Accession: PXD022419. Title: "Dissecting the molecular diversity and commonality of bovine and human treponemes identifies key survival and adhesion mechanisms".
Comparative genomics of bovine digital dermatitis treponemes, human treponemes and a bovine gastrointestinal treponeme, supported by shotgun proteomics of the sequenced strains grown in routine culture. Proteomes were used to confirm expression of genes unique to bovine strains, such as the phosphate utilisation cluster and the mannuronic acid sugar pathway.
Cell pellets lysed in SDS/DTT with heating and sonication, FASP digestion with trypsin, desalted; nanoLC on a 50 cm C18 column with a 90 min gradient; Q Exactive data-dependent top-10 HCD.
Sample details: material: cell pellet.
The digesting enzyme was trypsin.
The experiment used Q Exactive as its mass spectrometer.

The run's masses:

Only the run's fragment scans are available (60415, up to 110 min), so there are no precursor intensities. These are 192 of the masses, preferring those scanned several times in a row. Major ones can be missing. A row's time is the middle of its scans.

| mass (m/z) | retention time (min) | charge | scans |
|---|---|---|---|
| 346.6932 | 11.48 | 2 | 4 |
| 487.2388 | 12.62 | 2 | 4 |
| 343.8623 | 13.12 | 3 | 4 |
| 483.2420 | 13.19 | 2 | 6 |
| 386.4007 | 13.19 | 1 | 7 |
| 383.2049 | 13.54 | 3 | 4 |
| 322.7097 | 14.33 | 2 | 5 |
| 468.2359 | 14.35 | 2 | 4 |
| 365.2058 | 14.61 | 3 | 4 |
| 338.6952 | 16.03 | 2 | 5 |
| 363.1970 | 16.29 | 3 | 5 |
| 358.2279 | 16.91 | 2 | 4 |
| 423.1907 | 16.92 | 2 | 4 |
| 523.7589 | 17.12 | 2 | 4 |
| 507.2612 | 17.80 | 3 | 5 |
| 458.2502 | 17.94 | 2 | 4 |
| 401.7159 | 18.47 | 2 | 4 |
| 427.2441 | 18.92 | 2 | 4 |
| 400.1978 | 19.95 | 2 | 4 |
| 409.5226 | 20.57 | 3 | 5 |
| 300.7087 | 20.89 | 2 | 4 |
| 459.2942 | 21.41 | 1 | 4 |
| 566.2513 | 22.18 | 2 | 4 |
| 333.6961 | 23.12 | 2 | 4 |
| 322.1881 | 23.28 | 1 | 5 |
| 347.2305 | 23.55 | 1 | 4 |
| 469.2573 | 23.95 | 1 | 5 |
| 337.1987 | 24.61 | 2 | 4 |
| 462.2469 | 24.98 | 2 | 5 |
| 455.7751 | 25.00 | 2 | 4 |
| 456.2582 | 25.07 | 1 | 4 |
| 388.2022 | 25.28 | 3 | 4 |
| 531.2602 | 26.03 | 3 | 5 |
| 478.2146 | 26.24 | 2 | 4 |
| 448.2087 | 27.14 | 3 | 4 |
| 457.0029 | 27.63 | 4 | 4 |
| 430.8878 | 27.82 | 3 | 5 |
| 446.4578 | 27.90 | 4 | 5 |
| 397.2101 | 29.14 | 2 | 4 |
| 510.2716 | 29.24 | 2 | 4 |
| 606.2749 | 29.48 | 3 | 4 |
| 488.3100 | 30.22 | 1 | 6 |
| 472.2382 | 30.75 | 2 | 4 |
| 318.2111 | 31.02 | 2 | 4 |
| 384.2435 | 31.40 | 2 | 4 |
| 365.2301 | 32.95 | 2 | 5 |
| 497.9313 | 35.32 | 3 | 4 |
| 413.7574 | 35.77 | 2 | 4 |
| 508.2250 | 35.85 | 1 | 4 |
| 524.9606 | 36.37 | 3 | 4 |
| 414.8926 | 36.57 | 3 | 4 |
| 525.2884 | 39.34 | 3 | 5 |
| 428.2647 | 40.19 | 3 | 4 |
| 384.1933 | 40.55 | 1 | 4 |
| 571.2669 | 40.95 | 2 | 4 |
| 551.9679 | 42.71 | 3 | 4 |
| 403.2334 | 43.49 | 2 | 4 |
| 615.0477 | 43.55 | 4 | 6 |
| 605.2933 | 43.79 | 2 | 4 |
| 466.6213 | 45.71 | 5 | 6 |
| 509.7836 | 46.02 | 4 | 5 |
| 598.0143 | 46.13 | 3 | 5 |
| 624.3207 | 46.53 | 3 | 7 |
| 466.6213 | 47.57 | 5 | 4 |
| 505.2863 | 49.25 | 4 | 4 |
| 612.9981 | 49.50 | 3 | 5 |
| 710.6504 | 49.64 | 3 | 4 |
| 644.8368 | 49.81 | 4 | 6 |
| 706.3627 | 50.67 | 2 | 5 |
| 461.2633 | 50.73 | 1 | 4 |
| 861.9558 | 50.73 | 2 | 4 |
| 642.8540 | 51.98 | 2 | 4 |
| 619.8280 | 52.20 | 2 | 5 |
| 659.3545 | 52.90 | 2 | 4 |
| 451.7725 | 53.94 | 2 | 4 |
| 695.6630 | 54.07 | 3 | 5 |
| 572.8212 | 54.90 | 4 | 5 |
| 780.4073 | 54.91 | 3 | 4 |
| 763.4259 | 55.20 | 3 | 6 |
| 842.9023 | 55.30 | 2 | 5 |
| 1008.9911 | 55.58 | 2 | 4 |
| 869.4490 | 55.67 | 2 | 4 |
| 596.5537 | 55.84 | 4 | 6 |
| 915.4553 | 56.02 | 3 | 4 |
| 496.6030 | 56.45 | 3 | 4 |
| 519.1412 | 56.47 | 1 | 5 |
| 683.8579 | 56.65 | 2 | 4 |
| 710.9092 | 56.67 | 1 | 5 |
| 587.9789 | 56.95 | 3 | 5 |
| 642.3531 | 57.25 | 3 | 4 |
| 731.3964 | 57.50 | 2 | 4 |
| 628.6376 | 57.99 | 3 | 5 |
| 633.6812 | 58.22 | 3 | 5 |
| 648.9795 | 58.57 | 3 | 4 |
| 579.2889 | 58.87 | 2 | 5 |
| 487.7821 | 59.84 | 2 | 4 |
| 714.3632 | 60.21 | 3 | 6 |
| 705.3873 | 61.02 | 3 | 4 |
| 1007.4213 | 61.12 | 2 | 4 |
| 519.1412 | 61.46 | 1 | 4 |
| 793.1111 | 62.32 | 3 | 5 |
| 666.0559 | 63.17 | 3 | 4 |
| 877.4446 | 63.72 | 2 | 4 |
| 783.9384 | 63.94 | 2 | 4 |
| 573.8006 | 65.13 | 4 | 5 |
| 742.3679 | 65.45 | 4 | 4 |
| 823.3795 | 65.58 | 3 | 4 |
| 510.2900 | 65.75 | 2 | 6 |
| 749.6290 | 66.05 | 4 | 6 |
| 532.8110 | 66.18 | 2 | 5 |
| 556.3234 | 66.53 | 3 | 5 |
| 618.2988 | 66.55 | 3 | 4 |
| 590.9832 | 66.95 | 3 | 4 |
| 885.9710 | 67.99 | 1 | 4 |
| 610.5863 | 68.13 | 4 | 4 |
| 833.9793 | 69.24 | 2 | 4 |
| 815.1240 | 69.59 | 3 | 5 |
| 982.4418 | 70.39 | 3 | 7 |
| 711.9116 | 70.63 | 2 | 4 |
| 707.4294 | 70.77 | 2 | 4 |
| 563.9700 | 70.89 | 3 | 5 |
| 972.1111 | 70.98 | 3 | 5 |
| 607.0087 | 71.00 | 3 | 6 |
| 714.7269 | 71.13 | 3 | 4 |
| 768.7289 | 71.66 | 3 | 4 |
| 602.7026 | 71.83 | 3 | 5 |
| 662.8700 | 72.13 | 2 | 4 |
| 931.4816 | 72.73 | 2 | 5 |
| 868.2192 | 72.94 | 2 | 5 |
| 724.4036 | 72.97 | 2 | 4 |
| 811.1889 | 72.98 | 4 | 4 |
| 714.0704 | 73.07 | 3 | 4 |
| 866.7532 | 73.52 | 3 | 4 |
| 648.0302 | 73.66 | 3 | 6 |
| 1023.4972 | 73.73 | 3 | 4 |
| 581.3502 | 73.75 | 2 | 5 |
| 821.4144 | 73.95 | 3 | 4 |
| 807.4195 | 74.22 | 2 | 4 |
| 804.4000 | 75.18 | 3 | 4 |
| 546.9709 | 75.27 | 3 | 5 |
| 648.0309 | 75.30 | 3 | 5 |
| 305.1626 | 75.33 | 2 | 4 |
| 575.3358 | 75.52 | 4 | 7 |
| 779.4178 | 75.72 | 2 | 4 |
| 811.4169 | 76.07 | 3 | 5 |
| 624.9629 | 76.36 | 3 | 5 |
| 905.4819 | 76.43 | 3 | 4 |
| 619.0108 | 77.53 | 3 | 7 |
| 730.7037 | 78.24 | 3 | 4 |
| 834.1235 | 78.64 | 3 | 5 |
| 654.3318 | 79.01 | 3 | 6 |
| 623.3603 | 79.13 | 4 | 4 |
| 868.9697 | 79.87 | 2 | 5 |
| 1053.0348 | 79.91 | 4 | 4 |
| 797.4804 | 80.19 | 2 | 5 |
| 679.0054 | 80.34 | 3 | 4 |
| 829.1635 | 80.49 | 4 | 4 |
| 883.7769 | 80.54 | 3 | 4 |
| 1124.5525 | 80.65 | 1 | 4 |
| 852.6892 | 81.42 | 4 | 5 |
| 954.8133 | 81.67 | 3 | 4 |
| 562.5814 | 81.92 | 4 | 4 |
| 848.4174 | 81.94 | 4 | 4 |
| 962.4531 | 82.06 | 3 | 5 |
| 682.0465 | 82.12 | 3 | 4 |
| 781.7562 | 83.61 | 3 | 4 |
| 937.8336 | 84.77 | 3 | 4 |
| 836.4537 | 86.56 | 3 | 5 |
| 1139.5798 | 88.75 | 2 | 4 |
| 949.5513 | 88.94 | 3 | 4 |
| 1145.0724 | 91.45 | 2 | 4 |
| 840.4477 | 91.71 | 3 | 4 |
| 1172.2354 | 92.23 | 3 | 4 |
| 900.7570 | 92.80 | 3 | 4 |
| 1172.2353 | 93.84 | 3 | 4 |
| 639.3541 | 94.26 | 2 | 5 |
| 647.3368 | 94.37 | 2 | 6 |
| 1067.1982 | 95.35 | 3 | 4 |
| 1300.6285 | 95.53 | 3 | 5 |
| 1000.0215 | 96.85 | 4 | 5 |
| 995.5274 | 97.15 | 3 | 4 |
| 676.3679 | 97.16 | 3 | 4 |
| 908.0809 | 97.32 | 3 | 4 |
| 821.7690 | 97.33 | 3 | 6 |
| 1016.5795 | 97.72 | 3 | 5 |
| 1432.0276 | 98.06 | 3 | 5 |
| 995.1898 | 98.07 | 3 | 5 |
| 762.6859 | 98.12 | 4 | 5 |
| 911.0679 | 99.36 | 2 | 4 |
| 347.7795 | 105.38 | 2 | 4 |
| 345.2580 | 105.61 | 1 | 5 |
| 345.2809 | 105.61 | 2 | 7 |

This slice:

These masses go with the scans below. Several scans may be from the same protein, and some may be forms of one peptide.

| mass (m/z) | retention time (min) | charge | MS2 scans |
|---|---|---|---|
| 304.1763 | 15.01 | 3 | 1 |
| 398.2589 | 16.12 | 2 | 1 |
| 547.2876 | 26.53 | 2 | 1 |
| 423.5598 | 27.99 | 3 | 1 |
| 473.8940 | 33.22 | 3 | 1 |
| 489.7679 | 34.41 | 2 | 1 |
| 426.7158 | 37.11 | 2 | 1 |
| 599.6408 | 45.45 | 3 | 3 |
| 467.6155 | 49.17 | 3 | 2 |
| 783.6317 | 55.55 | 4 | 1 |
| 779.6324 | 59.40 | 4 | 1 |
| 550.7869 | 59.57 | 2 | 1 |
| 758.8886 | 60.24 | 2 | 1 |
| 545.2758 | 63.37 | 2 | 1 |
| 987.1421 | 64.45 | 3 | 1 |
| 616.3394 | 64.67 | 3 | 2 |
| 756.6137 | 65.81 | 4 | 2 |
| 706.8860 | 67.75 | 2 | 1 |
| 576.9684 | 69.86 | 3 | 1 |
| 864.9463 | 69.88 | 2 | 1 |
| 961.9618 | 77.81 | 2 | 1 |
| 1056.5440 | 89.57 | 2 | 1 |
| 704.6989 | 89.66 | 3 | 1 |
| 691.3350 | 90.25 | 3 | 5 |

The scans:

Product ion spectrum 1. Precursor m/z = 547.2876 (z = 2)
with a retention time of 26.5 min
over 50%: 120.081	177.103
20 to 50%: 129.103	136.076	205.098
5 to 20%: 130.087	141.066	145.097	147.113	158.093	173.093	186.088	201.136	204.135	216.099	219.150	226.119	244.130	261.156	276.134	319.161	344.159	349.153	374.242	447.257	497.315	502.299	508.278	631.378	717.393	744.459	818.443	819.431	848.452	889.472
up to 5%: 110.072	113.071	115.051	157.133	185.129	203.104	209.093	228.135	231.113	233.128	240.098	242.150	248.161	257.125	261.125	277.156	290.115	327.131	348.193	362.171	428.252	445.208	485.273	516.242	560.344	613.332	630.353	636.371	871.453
Top hit: GFATSQQLNK, 99%
Labelled peaks: imm(F) (120.081) | y_1-H2O (129.103) | y_1-NH3 (130.087) | internal AT-CO (145.097) | y_1 (147.113) | internal AT (173.093) | a_2 (177.103) | b_2 (205.098) | internal SQ (216.099) | internal LN (228.135) | internal QL (242.150) | y_2-NH3 (244.130) | internal QQ (257.125) | y_2 (261.156) | b_3 (276.134) | internal SQQ (344.159) | y_3 (374.242) | internal TSQQ (445.208) | y_4-NH3 (485.273) | y_4 (502.299) | y_5-NH3 (613.332) | y_5 (630.353) | y_6 (717.393) | y_7 (818.443) | y_8-H2O (871.453) | y_8 (889.472)
Likely also present: NAYIAIKDGK, 2+, precursor 546.81. Ions: b_2 (186.088) | y_2 (204.135) | y_3 (319.161) | b_3 (349.153) | y_4 (447.257) | y_5 (560.344) | y_6 (631.378) | y_7 (744.459)

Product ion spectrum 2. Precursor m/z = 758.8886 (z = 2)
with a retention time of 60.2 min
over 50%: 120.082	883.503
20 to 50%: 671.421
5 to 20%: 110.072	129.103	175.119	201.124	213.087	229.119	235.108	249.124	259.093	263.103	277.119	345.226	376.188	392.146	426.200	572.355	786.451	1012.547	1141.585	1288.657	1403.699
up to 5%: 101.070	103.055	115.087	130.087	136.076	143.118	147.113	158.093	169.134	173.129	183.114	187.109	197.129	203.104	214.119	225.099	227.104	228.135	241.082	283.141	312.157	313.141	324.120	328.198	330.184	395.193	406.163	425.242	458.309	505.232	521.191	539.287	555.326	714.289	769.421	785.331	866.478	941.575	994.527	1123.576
Top hit: IDFEEPDVNIGIR, 99%
Labelled peaks: imm(F) (120.082) | y_1-NH3 (158.093) | y_1 (175.119) | a_2 (201.124) | internal PD (213.087) | internal VN (214.119) | internal EP (227.104) | internal NI (228.135) | b_2 (229.119) | internal DF-CO (235.108) | internal EE-H2O (241.082) | internal FE-CO (249.124) | internal EE (259.093) | internal DF (263.103) | internal FE (277.119) | internal PDV (312.157) | y_3-NH3 (328.198) | y_3 (345.226) | b_3 (376.188) | internal DFE (392.146) | internal FEE (406.163) | internal PDVN (426.200) | y_4 (458.309) | b_4 (505.232) | internal DFEE (521.191) | internal PDVNI (539.287) | y_5-NH3 (555.326) | y_5 (572.355) | y_6 (671.421) | y_7-NH3 (769.421) | y_7 (786.451) | y_8-NH3 (866.478) | y_8 (883.503) | y_9-H2O (994.527) | y_9 (1012.547) | y_10-H2O (1123.576) | y_10 (1141.585) | y_11 (1288.657)

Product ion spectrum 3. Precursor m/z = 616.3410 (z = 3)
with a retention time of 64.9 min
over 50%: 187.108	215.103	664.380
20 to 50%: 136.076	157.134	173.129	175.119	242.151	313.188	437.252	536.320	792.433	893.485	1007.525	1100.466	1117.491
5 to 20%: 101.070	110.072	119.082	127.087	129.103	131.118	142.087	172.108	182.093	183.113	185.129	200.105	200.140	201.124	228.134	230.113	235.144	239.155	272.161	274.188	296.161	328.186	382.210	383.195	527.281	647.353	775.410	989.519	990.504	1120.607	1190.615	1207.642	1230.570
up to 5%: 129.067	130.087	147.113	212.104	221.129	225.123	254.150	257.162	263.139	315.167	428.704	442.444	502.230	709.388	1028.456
Top hit: DVIQALSLNTQQVYVR, 99%
Labelled peaks: imm(Q) (101.070) | imm(Y) (136.076) | internal AL-CO (157.134) | internal QA-CO (172.108) | internal LS-CO (173.129) | y_1 (175.119) | internal LS-H2O (183.113) | internal AL (185.129) | a_2 (187.108) | internal QA (200.105) | internal LN-CO (200.140) | internal LS (201.124) | internal TQ-H2O (212.104) | b_2 (215.103) | internal LN (228.134) | internal TQ (230.113) | internal VY-CO (235.144) | internal IQ (242.151) | internal ALS-H2O (254.150) | y_2-NH3 (257.162) | internal VY (263.139) | internal ALS (272.161) | y_2 (274.188) | internal IQA (313.188) | internal SLN (315.167) | b_3 (328.186) | y_3 (437.252) | b_5 (527.281) | y_4 (536.320) | y_5-NH3 (647.353) | y_5 (664.380) | b_7-H2O (709.388) | y_6-NH3 (775.410) | y_6 (792.433) | y_7 (893.485) | y_8-H2O (989.519) | y_8-NH3 (990.504) | y_8 (1007.525) | y_9 (1120.607) | y_10-NH3 (1190.615) | y_10 (1207.642)

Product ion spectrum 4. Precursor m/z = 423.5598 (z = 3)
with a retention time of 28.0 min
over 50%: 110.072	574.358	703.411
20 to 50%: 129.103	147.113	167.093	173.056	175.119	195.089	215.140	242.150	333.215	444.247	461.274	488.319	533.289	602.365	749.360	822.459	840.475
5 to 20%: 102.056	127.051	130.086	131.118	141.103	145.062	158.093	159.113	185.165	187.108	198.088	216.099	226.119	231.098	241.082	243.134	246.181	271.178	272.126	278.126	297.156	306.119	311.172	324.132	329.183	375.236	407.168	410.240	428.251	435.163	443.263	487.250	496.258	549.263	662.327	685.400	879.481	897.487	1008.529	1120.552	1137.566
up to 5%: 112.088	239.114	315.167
Top hit: IEEGHTNLSIR, 99%
Labelled peaks: imm(E) (102.056) | imm(H) (110.072) | imm(R-NH3) (112.088) | y_1-NH3 (158.093) | y_1 (175.119) | a_2 (215.140) | b_2 (243.134) | y_2-NH3 (271.178) | internal NLS-H2O (297.156) | internal EGH-H2O (306.119) | internal TNL-H2O (311.172) | internal NLS (315.167) | internal EGH (324.132) | internal TNL (329.183) | y_3 (375.236) | internal NLSI (428.251) | y_4 (488.319) | y_5 (602.365) | y_6-H2O (685.400) | y_6 (703.411) | y_7-H2O (822.459) | y_7 (840.475) | y_8-H2O (879.481) | y_8 (897.487) | y_9-H2O (1008.529) | y_10-H2O (1137.566)
Likely also present: DGVIQSVK, 2+, precursor 423.24. Ions: y_1 (147.113) | b_2 (173.056) | y_2 (246.181) | b_3 (272.126) | y_3 (333.215) | y_4 (461.274) | y_5 (574.358)

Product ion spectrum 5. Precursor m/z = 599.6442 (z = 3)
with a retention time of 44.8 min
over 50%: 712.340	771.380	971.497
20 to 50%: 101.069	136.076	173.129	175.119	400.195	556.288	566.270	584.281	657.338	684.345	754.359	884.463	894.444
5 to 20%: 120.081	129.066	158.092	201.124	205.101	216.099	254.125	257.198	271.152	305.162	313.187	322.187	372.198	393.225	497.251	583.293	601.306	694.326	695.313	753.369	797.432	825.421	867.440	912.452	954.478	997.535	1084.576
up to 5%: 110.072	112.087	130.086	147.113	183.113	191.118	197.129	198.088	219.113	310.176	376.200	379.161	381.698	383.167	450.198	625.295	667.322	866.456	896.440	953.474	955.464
Top hit: none found
Part of the spectrum fits: NREPSQISINTYAFR, 3+, precursor 599.31. Ions: y_1 (175.119) | b_2 (271.152) | y_2 (322.187) | y_3 (393.225) | b_3 (400.195) | y_4 (556.288) | b_5 (584.281) | y_5 (657.338) | b_6 (712.340) | y_6 (771.380) | b_7 (825.421) | y_7 (884.463) | b_8 (912.452) | y_8 (971.497) | y_9 (1084.576)

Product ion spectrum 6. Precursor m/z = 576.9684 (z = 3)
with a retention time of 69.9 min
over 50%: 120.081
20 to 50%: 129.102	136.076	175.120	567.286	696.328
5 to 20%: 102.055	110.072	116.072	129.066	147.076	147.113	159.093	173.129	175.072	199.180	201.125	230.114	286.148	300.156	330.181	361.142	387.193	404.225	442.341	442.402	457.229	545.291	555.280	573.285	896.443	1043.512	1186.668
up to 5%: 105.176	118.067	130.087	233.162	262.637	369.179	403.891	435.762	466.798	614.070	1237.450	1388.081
Top hit: SSADLVIFSLEYTQR, 99%
Labelled peaks: imm(E) (102.055) | imm(F) (120.081) | imm(Y) (136.076) | a_2 (147.076) | internal SL-CO (173.129) | b_2 (175.072) | y_1 (175.120) | internal SL (201.125) | internal TQ (230.114) | y_2-NH3 (286.148) | internal ADL (300.156) | y_3-NH3 (387.193) | y_3 (404.225) | a_6 (545.291) | b_6-H2O (555.280) | y_4 (567.286) | b_6 (573.285) | y_5 (696.328) | y_7 (896.443) | y_8 (1043.512)

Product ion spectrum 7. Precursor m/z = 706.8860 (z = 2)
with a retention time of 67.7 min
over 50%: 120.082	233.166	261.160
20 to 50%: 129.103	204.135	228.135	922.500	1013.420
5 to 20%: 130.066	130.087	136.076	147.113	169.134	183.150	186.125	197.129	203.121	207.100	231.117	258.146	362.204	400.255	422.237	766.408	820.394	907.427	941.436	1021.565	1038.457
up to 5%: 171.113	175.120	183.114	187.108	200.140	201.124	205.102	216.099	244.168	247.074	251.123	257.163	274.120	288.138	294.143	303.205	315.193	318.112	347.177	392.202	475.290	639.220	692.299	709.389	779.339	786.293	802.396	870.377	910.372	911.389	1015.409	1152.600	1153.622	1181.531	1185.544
Top hit: FIMVGVGSFLSQK, 99%
Labelled peaks: imm(F) (120.082) | y_1-H2O (129.103) | y_1-NH3 (130.087) | y_1 (147.113) | internal LS-H2O (183.114) | internal LS (201.124) | internal MV-CO (203.121) | internal SQ (216.099) | internal MV (231.117) | a_2 (233.166) | y_2-H2O (257.163) | y_2-NH3 (258.146) | b_2 (261.160) | internal MVG (288.138) | y_3 (362.204) | b_3 (392.202) | y_4 (475.290) | y_6 (709.389) | y_7 (766.408) | y_9 (922.500) | y_10 (1021.565) | y_11 (1152.600)

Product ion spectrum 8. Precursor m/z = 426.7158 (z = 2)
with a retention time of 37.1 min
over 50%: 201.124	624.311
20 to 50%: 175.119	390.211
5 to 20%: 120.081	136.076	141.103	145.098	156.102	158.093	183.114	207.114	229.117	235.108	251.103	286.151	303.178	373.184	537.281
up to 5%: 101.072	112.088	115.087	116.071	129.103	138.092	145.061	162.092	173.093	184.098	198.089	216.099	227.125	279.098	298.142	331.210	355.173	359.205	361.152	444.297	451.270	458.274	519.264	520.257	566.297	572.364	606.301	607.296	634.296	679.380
Top hit: DLSFSGAR, 98%
Labelled peaks: imm(R-NH3) (112.088) | imm(F) (120.081) | internal SG (145.061) | y_1-NH3 (158.093) | y_1 (175.119) | internal SGA-H2O (198.089) | a_2 (201.124) | internal SF-CO (207.114) | internal SGA (216.099) | b_2 (229.117) | internal SF (235.108) | y_3-NH3 (286.151) | b_3-H2O (298.142) | y_3 (303.178) | y_4-NH3 (373.184) | y_4 (390.211) | y_5-H2O (519.264) | y_5-NH3 (520.257) | y_5 (537.281) | y_6-H2O (606.301) | y_6 (624.311)

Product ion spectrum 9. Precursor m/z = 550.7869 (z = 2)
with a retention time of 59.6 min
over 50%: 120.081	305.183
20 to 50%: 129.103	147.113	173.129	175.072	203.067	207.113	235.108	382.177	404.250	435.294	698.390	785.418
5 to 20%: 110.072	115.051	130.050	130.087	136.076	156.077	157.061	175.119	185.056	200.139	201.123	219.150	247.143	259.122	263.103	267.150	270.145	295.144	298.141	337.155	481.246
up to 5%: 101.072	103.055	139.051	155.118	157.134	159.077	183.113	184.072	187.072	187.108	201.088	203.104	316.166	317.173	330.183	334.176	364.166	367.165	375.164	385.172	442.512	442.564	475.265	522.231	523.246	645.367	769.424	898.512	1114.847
Top hit: DSLSFFVSAK, 99%
Labelled peaks: imm(F) (120.081) | y_1-H2O (129.103) | y_1-NH3 (130.087) | y_1 (147.113) | internal SA (159.077) | a_2 (175.072) | b_2-H2O (185.056) | internal VS (187.108) | y_2-H2O (200.139) | y_2-NH3 (201.123) | b_2 (203.067) | internal SF-CO (207.113) | internal FV-CO (219.150) | internal SF (235.108) | internal FV (247.143) | internal FF-CO (267.150) | internal FF (295.144) | b_3-H2O (298.141) | y_3 (305.183) | internal FVS-H2O (316.166) | internal FVS (334.176) | internal SFF-H2O (364.166) | internal SFF (382.177) | b_4-H2O (385.172) | y_4 (404.250) | internal SFFV (481.246) | y_6 (698.390) | y_7 (785.418) | y_8 (898.512)

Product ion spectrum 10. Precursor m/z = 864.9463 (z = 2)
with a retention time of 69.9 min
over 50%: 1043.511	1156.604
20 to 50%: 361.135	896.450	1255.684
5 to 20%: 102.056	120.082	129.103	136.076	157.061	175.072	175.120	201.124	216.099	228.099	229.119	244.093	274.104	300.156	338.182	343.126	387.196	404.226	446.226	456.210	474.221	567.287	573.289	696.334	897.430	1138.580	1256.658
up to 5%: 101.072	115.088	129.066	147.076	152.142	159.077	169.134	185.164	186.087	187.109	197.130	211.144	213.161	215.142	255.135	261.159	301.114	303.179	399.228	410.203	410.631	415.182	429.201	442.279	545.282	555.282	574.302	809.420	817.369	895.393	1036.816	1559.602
The same neutral mass as scan 6, in a different charge state and at about the same time. Shared peaks include scan 6's b_2, b_6, y_1, y_3, y_4, y_5, y_7 and y_8.
Top hit: SSADLVIFSLEYTQR, 99%
Labelled peaks: imm(Q) (101.072) | imm(E) (102.056) | imm(F) (120.082) | imm(Y) (136.076) | a_2 (147.076) | b_2-H2O (157.061) | internal SA (159.077) | b_2 (175.072) | y_1 (175.120) | internal LV-CO (185.164) | internal SL (201.124) | internal LV (213.161) | b_3-H2O (228.099) | internal DL (229.119) | internal IF (261.159) | internal SAD (274.104) | internal ADL (300.156) | y_2 (303.179) | b_4-H2O (343.126) | b_4 (361.135) | y_3-NH3 (387.196) | internal ADLV (399.228) | y_3 (404.226) | a_5 (446.226) | b_5-H2O (456.210) | b_5 (474.221) | b_6-H2O (555.282) | y_4 (567.287) | b_6 (573.289) | y_5 (696.334) | y_6 (809.420) | y_7 (896.450) | y_8 (1043.511) | y_9 (1156.604) | y_10 (1255.684)

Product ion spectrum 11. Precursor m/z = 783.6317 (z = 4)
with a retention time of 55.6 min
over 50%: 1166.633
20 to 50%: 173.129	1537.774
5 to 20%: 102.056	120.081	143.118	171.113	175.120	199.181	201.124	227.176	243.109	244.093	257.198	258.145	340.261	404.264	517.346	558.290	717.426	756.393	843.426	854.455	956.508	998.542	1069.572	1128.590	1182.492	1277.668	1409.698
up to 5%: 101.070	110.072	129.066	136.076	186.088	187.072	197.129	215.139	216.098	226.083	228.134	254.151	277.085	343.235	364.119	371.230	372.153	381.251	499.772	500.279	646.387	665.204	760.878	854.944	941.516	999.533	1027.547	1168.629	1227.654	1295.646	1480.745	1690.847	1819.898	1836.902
Top hit: SIGLFDADSM(+15.99)ELEGLGANEPAGSHAEITKR, 99%
Labelled peaks: internal GA-CO (101.070) | imm(E) (102.056) | imm(H) (110.072) | imm(F) (120.081) | internal GA (129.066) | internal IG-CO (143.118) | internal IG (171.113) | a_2 (173.129) | y_1 (175.120) | internal AN (186.088) | internal DA (187.072) | internal IT-H2O (197.129) | b_2 (201.124) | internal IT (215.139) | internal AGS (216.098) | internal NE-H2O (226.083) | internal GLG (228.134) | internal GAN (243.109) | internal NE (244.093) | b_3 (258.145) | internal M(+15.99)E (277.085) | a_4 (343.235) | internal SM(+15.99)E (364.119) | b_4 (371.230) | internal GANE (372.153) | y_3 (404.264) | y_9^2 (499.772) | b_5-H2O (500.279) | y_4 (517.346) | y_5 (646.387) | y_6 (717.426) | y_15-NH3^2 (760.878) | y_17^2 (854.455) | y_8 (941.516) | y_9 (998.542) | y_10 (1069.572) | y_11 (1166.633) | b_11 (1182.492) | y_12-H2O (1277.668) | y_12 (1295.646) | y_13 (1409.698) | y_14 (1480.745) | y_15 (1537.774) | y_17-NH3 (1690.847) | y_18-NH3 (1819.898) | y_18 (1836.902)

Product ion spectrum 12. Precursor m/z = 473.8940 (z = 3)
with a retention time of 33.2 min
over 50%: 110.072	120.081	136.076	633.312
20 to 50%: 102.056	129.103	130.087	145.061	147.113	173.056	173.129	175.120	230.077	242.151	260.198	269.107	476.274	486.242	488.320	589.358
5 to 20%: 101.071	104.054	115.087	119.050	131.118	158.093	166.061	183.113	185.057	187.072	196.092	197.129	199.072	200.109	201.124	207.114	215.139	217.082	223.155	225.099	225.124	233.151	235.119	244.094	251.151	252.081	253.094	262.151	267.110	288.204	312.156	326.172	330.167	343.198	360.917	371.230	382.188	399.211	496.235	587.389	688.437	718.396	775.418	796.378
Top hit: MHLNQYFSHSR, 99%
Labelled peaks: imm(Q) (101.071) | imm(M) (104.054) | imm(H) (110.072) | imm(F) (120.081) | imm(Y) (136.076) | y_1-NH3 (158.093) | y_1 (175.120) | y_3^2 (200.109) | y_2 (262.151) | b_2 (269.107) | b_3 (382.188) | y_3 (399.211) | y_4 (486.242) | b_4 (496.235) | y_5 (633.312) | y_6 (796.378)
Likely also present: DGGELSEIK, 2+, precursor 474.24. Ions: y_1 (147.113) | b_2 (173.056) | b_3 (230.077) | y_2 (260.198) | y_4 (476.274) | y_5 (589.358) | y_6 (718.396) | y_7 (775.418)

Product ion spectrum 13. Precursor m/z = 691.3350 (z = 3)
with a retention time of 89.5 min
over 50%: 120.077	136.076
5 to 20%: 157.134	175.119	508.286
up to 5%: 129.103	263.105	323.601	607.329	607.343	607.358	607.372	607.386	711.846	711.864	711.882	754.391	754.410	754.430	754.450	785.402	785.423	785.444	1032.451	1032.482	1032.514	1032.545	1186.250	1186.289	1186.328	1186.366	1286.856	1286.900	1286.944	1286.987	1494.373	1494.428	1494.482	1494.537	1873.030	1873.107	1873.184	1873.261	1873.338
Top hit: unknown

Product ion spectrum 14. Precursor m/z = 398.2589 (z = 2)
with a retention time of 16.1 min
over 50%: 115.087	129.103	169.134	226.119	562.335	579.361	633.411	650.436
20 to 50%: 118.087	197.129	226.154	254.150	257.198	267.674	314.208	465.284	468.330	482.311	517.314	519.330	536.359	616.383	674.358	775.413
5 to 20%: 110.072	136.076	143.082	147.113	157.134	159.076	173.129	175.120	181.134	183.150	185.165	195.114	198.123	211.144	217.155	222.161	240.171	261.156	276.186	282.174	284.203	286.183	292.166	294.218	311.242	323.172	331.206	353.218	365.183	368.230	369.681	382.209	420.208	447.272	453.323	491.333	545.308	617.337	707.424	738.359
Top hit: KKPQPVV, 90%
Labelled peaks: y_1 (118.087) | y_2 (217.155) | b_2-NH3 (240.171) | b_2 (257.198) | y_3 (314.208) | internal PQP (323.172) | b_6-NH3^2 (331.206) | b_4-NH3 (465.284) | b_4 (482.311) | b_5-NH3 (562.335) | b_5 (579.361)

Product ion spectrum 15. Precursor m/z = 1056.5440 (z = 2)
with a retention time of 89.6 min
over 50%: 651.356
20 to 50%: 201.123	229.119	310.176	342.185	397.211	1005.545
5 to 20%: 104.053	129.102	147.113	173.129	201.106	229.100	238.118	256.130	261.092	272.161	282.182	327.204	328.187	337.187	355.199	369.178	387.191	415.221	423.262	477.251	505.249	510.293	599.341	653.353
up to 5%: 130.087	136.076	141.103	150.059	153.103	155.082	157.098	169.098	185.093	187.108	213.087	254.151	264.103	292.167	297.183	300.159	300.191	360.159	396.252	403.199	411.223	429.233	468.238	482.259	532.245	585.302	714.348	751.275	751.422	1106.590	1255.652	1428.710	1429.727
Top hit: DLVSLAMEFTPGTVPMIYK, 99%
Labelled peaks: imm(M) (104.053) | y_1-H2O (129.102) | y_1-NH3 (130.087) | imm(Y) (136.076) | y_1 (147.113) | internal PG (155.082) | internal VS-H2O (169.098) | internal VS (187.108) | internal PM-CO (201.106) | a_2 (201.123) | internal PM (229.100) | b_2 (229.119) | internal TPG-H2O (238.118) | internal SLA-H2O (254.151) | internal TPG (256.130) | internal ME (261.092) | internal SLA (272.161) | y_2-H2O (292.167) | a_3 (300.191) | y_2 (310.176) | b_3 (328.187) | internal PMI (342.185) | internal PGTV (355.199) | b_4-H2O (397.211) | internal SLAM (403.199) | b_4 (415.221) | y_3 (423.262) | internal PMIY (505.249) | b_5-H2O (510.293) | b_6 (599.341) | y_5 (651.356) | y_9 (1005.545) | y_10 (1106.590)

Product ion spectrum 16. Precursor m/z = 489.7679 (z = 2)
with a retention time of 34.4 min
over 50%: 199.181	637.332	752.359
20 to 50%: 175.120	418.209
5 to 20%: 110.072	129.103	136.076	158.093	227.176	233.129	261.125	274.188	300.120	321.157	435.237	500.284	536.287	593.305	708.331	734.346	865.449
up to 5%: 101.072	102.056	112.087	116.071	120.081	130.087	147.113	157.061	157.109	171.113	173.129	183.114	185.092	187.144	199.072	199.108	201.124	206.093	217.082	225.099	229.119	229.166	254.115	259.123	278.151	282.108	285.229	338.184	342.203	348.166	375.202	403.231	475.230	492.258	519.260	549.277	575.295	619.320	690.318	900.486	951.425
Top hit: LIDTTPYR, 99%
Labelled peaks: imm(R-NH3) (112.087) | imm(Y) (136.076) | y_1-H2O (157.109) | y_1-NH3 (158.093) | internal TP-CO (171.113) | y_1 (175.120) | internal DT-H2O (199.072) | internal TP (199.108) | a_2 (199.181) | internal ID-CO (201.124) | internal DT (217.082) | b_2 (227.176) | internal ID (229.119) | internal PY-CO (233.129) | internal PY (261.125) | y_2-NH3 (321.157) | y_2 (338.184) | b_3 (342.203) | y_3-NH3 (418.209) | y_3 (435.237) | y_4-NH3 (519.260) | y_4 (536.287) | y_5-H2O (619.320) | y_5 (637.332) | y_6-H2O (734.346) | y_6 (752.359) | y_7 (865.449)

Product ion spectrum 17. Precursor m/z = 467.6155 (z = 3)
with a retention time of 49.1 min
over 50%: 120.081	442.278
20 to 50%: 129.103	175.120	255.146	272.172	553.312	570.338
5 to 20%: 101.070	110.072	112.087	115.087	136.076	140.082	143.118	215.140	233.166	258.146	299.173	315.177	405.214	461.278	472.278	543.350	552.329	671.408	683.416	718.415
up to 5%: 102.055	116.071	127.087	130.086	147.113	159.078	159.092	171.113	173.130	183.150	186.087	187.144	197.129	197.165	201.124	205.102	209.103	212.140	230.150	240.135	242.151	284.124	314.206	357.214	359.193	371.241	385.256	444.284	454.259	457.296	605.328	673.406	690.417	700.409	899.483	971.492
Top hit: KETIVFIQGIPR, 99%
Labelled peaks: imm(Q) (101.070) | imm(E) (102.055) | imm(R-NH3) (112.087) | imm(F) (120.081) | internal GI-CO (143.118) | internal GI (171.113) | y_1 (175.120) | internal QG (186.087) | internal TI-CO (187.144) | internal TI-H2O (197.129) | internal TI (215.140) | a_2 (230.150) | b_2-H2O (240.135) | internal IQ (242.151) | y_2-NH3 (255.146) | b_2 (258.146) | y_2 (272.172) | internal IQG (299.173) | internal TIV (314.206) | b_3 (359.193) | y_3 (385.256) | y_4 (442.278) | a_4 (444.284) | internal TIVF (461.278) | b_4 (472.278) | y_5-NH3 (553.312) | y_5 (570.338) | y_6 (683.416) | a_6 (690.417) | b_6-H2O (700.409) | b_6 (718.415)

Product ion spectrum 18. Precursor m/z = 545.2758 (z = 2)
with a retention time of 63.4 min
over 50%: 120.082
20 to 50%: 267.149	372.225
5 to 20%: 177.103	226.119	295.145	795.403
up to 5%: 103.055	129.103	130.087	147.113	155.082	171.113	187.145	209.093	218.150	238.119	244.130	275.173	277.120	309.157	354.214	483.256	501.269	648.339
Top hit: FFFFEPGAK, 99%
Labelled peaks: imm(F) (120.082) | y_1-H2O (129.103) | y_1-NH3 (130.087) | y_1 (147.113) | internal PG (155.082) | y_2 (218.150) | internal PGA (226.119) | a_2 (267.149) | y_3 (275.173) | internal FE (277.120) | b_2 (295.145) | y_4-H2O (354.214) | y_4 (372.225) | y_5-H2O (483.256) | y_5 (501.269) | y_6 (648.339) | y_7 (795.403)

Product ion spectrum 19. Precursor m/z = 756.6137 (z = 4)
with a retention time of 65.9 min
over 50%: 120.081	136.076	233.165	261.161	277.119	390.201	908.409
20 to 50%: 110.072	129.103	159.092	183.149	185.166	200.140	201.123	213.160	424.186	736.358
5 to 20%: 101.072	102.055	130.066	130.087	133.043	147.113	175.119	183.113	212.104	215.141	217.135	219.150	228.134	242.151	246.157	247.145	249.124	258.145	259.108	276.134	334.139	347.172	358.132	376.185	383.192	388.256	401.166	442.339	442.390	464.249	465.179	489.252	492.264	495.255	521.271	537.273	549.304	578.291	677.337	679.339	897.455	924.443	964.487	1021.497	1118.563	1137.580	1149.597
Top hit: not identified

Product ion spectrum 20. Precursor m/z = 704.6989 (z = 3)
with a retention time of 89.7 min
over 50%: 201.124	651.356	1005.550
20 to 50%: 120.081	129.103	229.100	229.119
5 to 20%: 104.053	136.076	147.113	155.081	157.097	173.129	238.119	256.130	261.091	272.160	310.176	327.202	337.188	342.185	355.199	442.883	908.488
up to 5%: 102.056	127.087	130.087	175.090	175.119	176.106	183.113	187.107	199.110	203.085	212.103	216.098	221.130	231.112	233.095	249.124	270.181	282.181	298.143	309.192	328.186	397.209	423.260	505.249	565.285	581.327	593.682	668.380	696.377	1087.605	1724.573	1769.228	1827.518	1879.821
Same neutral mass as scan 15, in a different charge state and at about the same time. Shared peaks include that scan's b_2, b_3, y_1, y_2, y_3, y_5 and y_9.
Top hit: DLVSLAMEFTPGTVPMIYK, 90%
Labelled peaks: imm(E) (102.056) | imm(M) (104.053) | imm(F) (120.081) | internal PG-CO (127.087) | y_1-H2O (129.103) | y_1-NH3 (130.087) | imm(Y) (136.076) | y_1 (147.113) | internal PG (155.081) | internal AM-CO (175.090) | internal VS (187.107) | internal TP (199.110) | a_2 (201.124) | internal AM (203.085) | internal FT-CO (221.130) | internal PM (229.100) | b_2 (229.119) | internal FT-H2O (231.112) | internal ME-CO (233.095) | internal TPG-H2O (238.119) | internal FT (249.124) | internal TPG (256.130) | internal ME (261.091) | internal SLA (272.160) | y_2 (310.176) | b_3 (328.186) | internal PMI (342.185) | internal PGTV (355.199) | b_4-H2O (397.209) | y_3 (423.260) | internal PMIY (505.249) | b_6-H2O (581.327) | y_5 (651.356) | y_8 (908.488) | y_9 (1005.550)

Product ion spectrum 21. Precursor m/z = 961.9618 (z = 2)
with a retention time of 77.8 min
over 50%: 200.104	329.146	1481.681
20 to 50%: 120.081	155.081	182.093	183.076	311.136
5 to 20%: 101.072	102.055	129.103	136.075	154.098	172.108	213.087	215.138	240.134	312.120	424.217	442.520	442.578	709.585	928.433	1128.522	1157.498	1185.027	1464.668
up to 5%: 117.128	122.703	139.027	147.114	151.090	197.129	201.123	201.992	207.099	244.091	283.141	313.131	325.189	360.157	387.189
Top hit: QAEIPGGLNDLNLPDFTS + a sodium ion in place of a proton (+21.982 Da) (site open), 30%
Labelled peaks: a_1 (101.072) | imm(E) (102.055) | imm(F) (120.081) | internal PG (155.081) | a_2 (172.108) | b_2-H2O (182.093) | b_2-NH3 (183.076) | b_2 (200.104) | y_2 (207.099) | b_3-H2O (311.136) | b_3-NH3 (312.120) | internal NLP (325.189) | b_3 (329.146) | b_4-H2O (424.217) | y_8 (928.433) | y_10 (1157.498) | y_14-NH3 (1464.668) | y_14 (1481.681)

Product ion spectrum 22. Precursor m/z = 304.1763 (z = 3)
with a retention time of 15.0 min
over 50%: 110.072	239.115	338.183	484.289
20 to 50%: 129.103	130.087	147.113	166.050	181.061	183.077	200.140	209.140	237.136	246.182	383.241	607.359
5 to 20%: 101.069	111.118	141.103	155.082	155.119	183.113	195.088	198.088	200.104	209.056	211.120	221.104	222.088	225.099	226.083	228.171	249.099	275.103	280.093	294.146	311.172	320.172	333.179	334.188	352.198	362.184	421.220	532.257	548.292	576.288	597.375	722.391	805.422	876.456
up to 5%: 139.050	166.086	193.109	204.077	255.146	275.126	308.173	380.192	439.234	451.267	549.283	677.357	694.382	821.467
Top hit: AQNITHVK, 99%
Labelled peaks: imm(H) (110.072) | y_1-H2O (129.103) | y_1-NH3 (130.087) | y_1 (147.113) | b_2-NH3 (183.077) | b_2 (200.104) | y_2-H2O (228.171) | y_2 (246.182) | internal THV-H2O (320.172) | internal ITH-H2O (334.188) | internal THV (338.183) | internal ITH (352.198) | y_3 (383.241) | internal ITHV (451.267) | y_4 (484.289) | y_5 (597.375) | y_7-H2O (821.467)

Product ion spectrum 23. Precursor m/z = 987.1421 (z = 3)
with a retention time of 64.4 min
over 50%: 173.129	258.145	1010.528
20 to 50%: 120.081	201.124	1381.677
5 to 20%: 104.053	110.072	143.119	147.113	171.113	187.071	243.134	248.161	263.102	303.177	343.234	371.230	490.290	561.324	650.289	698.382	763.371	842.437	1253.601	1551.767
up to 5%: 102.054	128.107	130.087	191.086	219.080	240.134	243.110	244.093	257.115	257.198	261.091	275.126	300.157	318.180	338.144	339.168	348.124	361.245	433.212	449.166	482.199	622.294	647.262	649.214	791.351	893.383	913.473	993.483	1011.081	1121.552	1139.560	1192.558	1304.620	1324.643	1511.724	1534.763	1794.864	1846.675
Compared with scan 11, this peptide measures about 172.09 Da lighter. Shared peaks include that scan's b_2, b_3 and b_4.
Top hit: SIGLFDADSMELEGLGANEPAGSHAEITK, 99%
Labelled peaks: imm(E) (102.054) | imm(M) (104.053) | imm(H) (110.072) | imm(F) (120.081) | y_1-NH3 (130.087) | internal IG-CO (143.119) | y_1 (147.113) | internal IG (171.113) | a_2 (173.129) | internal DA (187.071) | internal SM-CO (191.086) | b_2 (201.124) | internal SM (219.080) | b_3-H2O (240.134) | internal GAN (243.110) | internal EL (243.134) | internal NE (244.093) | y_2 (248.161) | b_3 (258.145) | internal ME (261.091) | internal FD (263.102) | internal LEG (300.157) | internal GLF (318.180) | internal HAE (338.144) | y_3-H2O (343.234) | internal SME (348.124) | y_3 (361.245) | b_4 (371.230) | internal FDAD (449.166) | y_4 (490.290) | y_5 (561.324) | y_6 (698.382) | y_8 (842.437) | y_9 (913.473) | y_10 (1010.528) | y_11-H2O (1121.552) | y_11 (1139.560) | y_12 (1253.601) | y_13 (1324.643) | y_14 (1381.677) | y_16-NH3 (1534.763) | y_16 (1551.767)

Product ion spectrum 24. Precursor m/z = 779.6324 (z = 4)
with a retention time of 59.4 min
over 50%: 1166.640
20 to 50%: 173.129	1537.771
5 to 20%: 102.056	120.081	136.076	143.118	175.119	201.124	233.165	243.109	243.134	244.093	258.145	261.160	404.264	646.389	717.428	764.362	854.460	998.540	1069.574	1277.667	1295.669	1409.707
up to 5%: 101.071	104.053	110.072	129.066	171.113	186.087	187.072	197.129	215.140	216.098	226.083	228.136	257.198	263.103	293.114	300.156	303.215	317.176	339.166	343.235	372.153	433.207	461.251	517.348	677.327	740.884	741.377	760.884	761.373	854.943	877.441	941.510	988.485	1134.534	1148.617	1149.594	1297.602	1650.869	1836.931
Against scan 11, the neutral mass is about 16.00 Da lighter. Recurring here: scan 11's y_8, y_9, y_10, y_11, y_12, y_13, y_15 and y_18.
Top hit: SIGLFDADSMELEGLGANEPAGSHAEITKR, 99%
Labelled peaks: internal GA-CO (101.071) | imm(E) (102.056) | imm(M) (104.053) | imm(H) (110.072) | imm(F) (120.081) | internal GA (129.066) | internal IG-CO (143.118) | internal IG (171.113) | a_2 (173.129) | y_1 (175.119) | internal AN (186.087) | internal DA (187.072) | internal IT-H2O (197.129) | b_2 (201.124) | internal IT (215.140) | internal AGS (216.098) | internal NE-H2O (226.083) | internal GLG (228.136) | internal LF-CO (233.165) | internal GAN (243.109) | internal EL (243.134) | internal NE (244.093) | b_3 (258.145) | internal LF (261.160) | internal FD (263.103) | internal LEG (300.156) | y_2 (303.215) | internal ITK (343.235) | internal GANE (372.153) | y_3 (404.264) | internal GLFD (433.207) | y_4 (517.348) | y_5 (646.389) | y_6 (717.428) | y_14^2 (740.884) | y_15-NH3^2 (760.884) | y_8 (941.510) | y_9 (998.540) | y_10 (1069.574) | y_11-H2O (1148.617) | y_11-NH3 (1149.594) | y_11 (1166.640) | y_12-H2O (1277.667) | y_12 (1295.669) | y_13 (1409.707) | y_15 (1537.771) | y_16 (1650.869) | y_18 (1836.931)

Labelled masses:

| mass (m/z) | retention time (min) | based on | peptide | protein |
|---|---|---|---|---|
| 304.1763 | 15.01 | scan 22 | AQNITHVK | OmpA family protein (A0A0B7GTU0) |
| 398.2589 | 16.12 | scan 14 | KKPQPVV | OmpA family protein (A0A0B7GTU0) |
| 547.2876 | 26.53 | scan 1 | GFATSQQLNK | PilZ domain-containing protein (A0A0B7GVR4) |
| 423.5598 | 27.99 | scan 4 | IEEGHTNLSIR | PilZ domain-containing protein (A0A0B7GVR4) |
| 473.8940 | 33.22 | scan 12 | MHLNQYFSHSR | PilZ domain-containing protein (A0A0B7GVR4) |
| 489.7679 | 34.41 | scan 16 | LIDTTPYR | PilZ domain-containing protein (A0A0B7GVR4) |
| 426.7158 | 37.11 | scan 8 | DLSFSGAR | PilZ domain-containing protein (A0A0B7GVR4) |
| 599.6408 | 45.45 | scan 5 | no label | - |
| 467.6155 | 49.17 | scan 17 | KETIVFIQGIPR | PilZ domain-containing protein (A0A0B7GVR4) |
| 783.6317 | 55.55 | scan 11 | SIGLFDADSM(+15.99)ELEGLGANEPAGSHAEITKR | OmpA family protein (A0A0B7GTU0) |
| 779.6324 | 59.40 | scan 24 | SIGLFDADSMELEGLGANEPAGSHAEITKR | OmpA family protein (A0A0B7GTU0) |
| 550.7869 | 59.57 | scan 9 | DSLSFFVSAK | PilZ domain-containing protein (A0A0B7GVR4) |
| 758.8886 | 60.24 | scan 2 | IDFEEPDVNIGIR | PilZ domain-containing protein (A0A0B7GVR4) |
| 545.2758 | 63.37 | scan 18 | FFFFEPGAK | PilZ domain-containing protein (A0A0B7GVR4) |
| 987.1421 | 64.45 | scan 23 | SIGLFDADSMELEGLGANEPAGSHAEITK | OmpA family protein (A0A0B7GTU0) |
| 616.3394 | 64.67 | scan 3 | DVIQALSLNTQQVYVR | PilZ domain-containing protein (A0A0B7GVR4) |
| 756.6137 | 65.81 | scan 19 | no label | - |
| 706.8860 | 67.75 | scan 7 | FIMVGVGSFLSQK | PilZ domain-containing protein (A0A0B7GVR4) |
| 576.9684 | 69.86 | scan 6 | SSADLVIFSLEYTQR | PilZ domain-containing protein (A0A0B7GVR4) |
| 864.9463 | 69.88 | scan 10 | SSADLVIFSLEYTQR | PilZ domain-containing protein (A0A0B7GVR4) |
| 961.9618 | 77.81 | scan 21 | QAEIPGGLNDLNLPDFTS with a sodium ion in place of a proton (+21.982 Da); the site is not settled (only a guess) | PilZ domain-containing protein (A0A0B7GVR4), if the peptide is right |
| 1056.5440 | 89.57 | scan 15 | DLVSLAMEFTPGTVPMIYK | PilZ domain-containing protein (A0A0B7GVR4) |
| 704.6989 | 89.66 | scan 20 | DLVSLAMEFTPGTVPMIYK | PilZ domain-containing protein (A0A0B7GVR4) |
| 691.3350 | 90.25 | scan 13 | no label | - |

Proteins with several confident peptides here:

- Scans 1, 2, 3, 4, 6, 7, 8, 9, 10, 12, 15, 16, 17, 18 and 20: 13 peptides of PilZ domain-containing protein (FUT82_13145, A0A0B7GVR4, Treponema phagedenis). These scans cover residues 2-11, 26-41, 73-125, 167-178, 184-204, 210-222 and 236-265 of its 314 residues. Scan 21 may belong here too.
- Scans 11, 14, 22, 23 and 24: 4 peptides of OmpA family protein (FUT82_06060, A0A0B7GTU0, Treponema phagedenis). These scans cover residues 32-38, 89-96 and 127-156 of its 165 residues.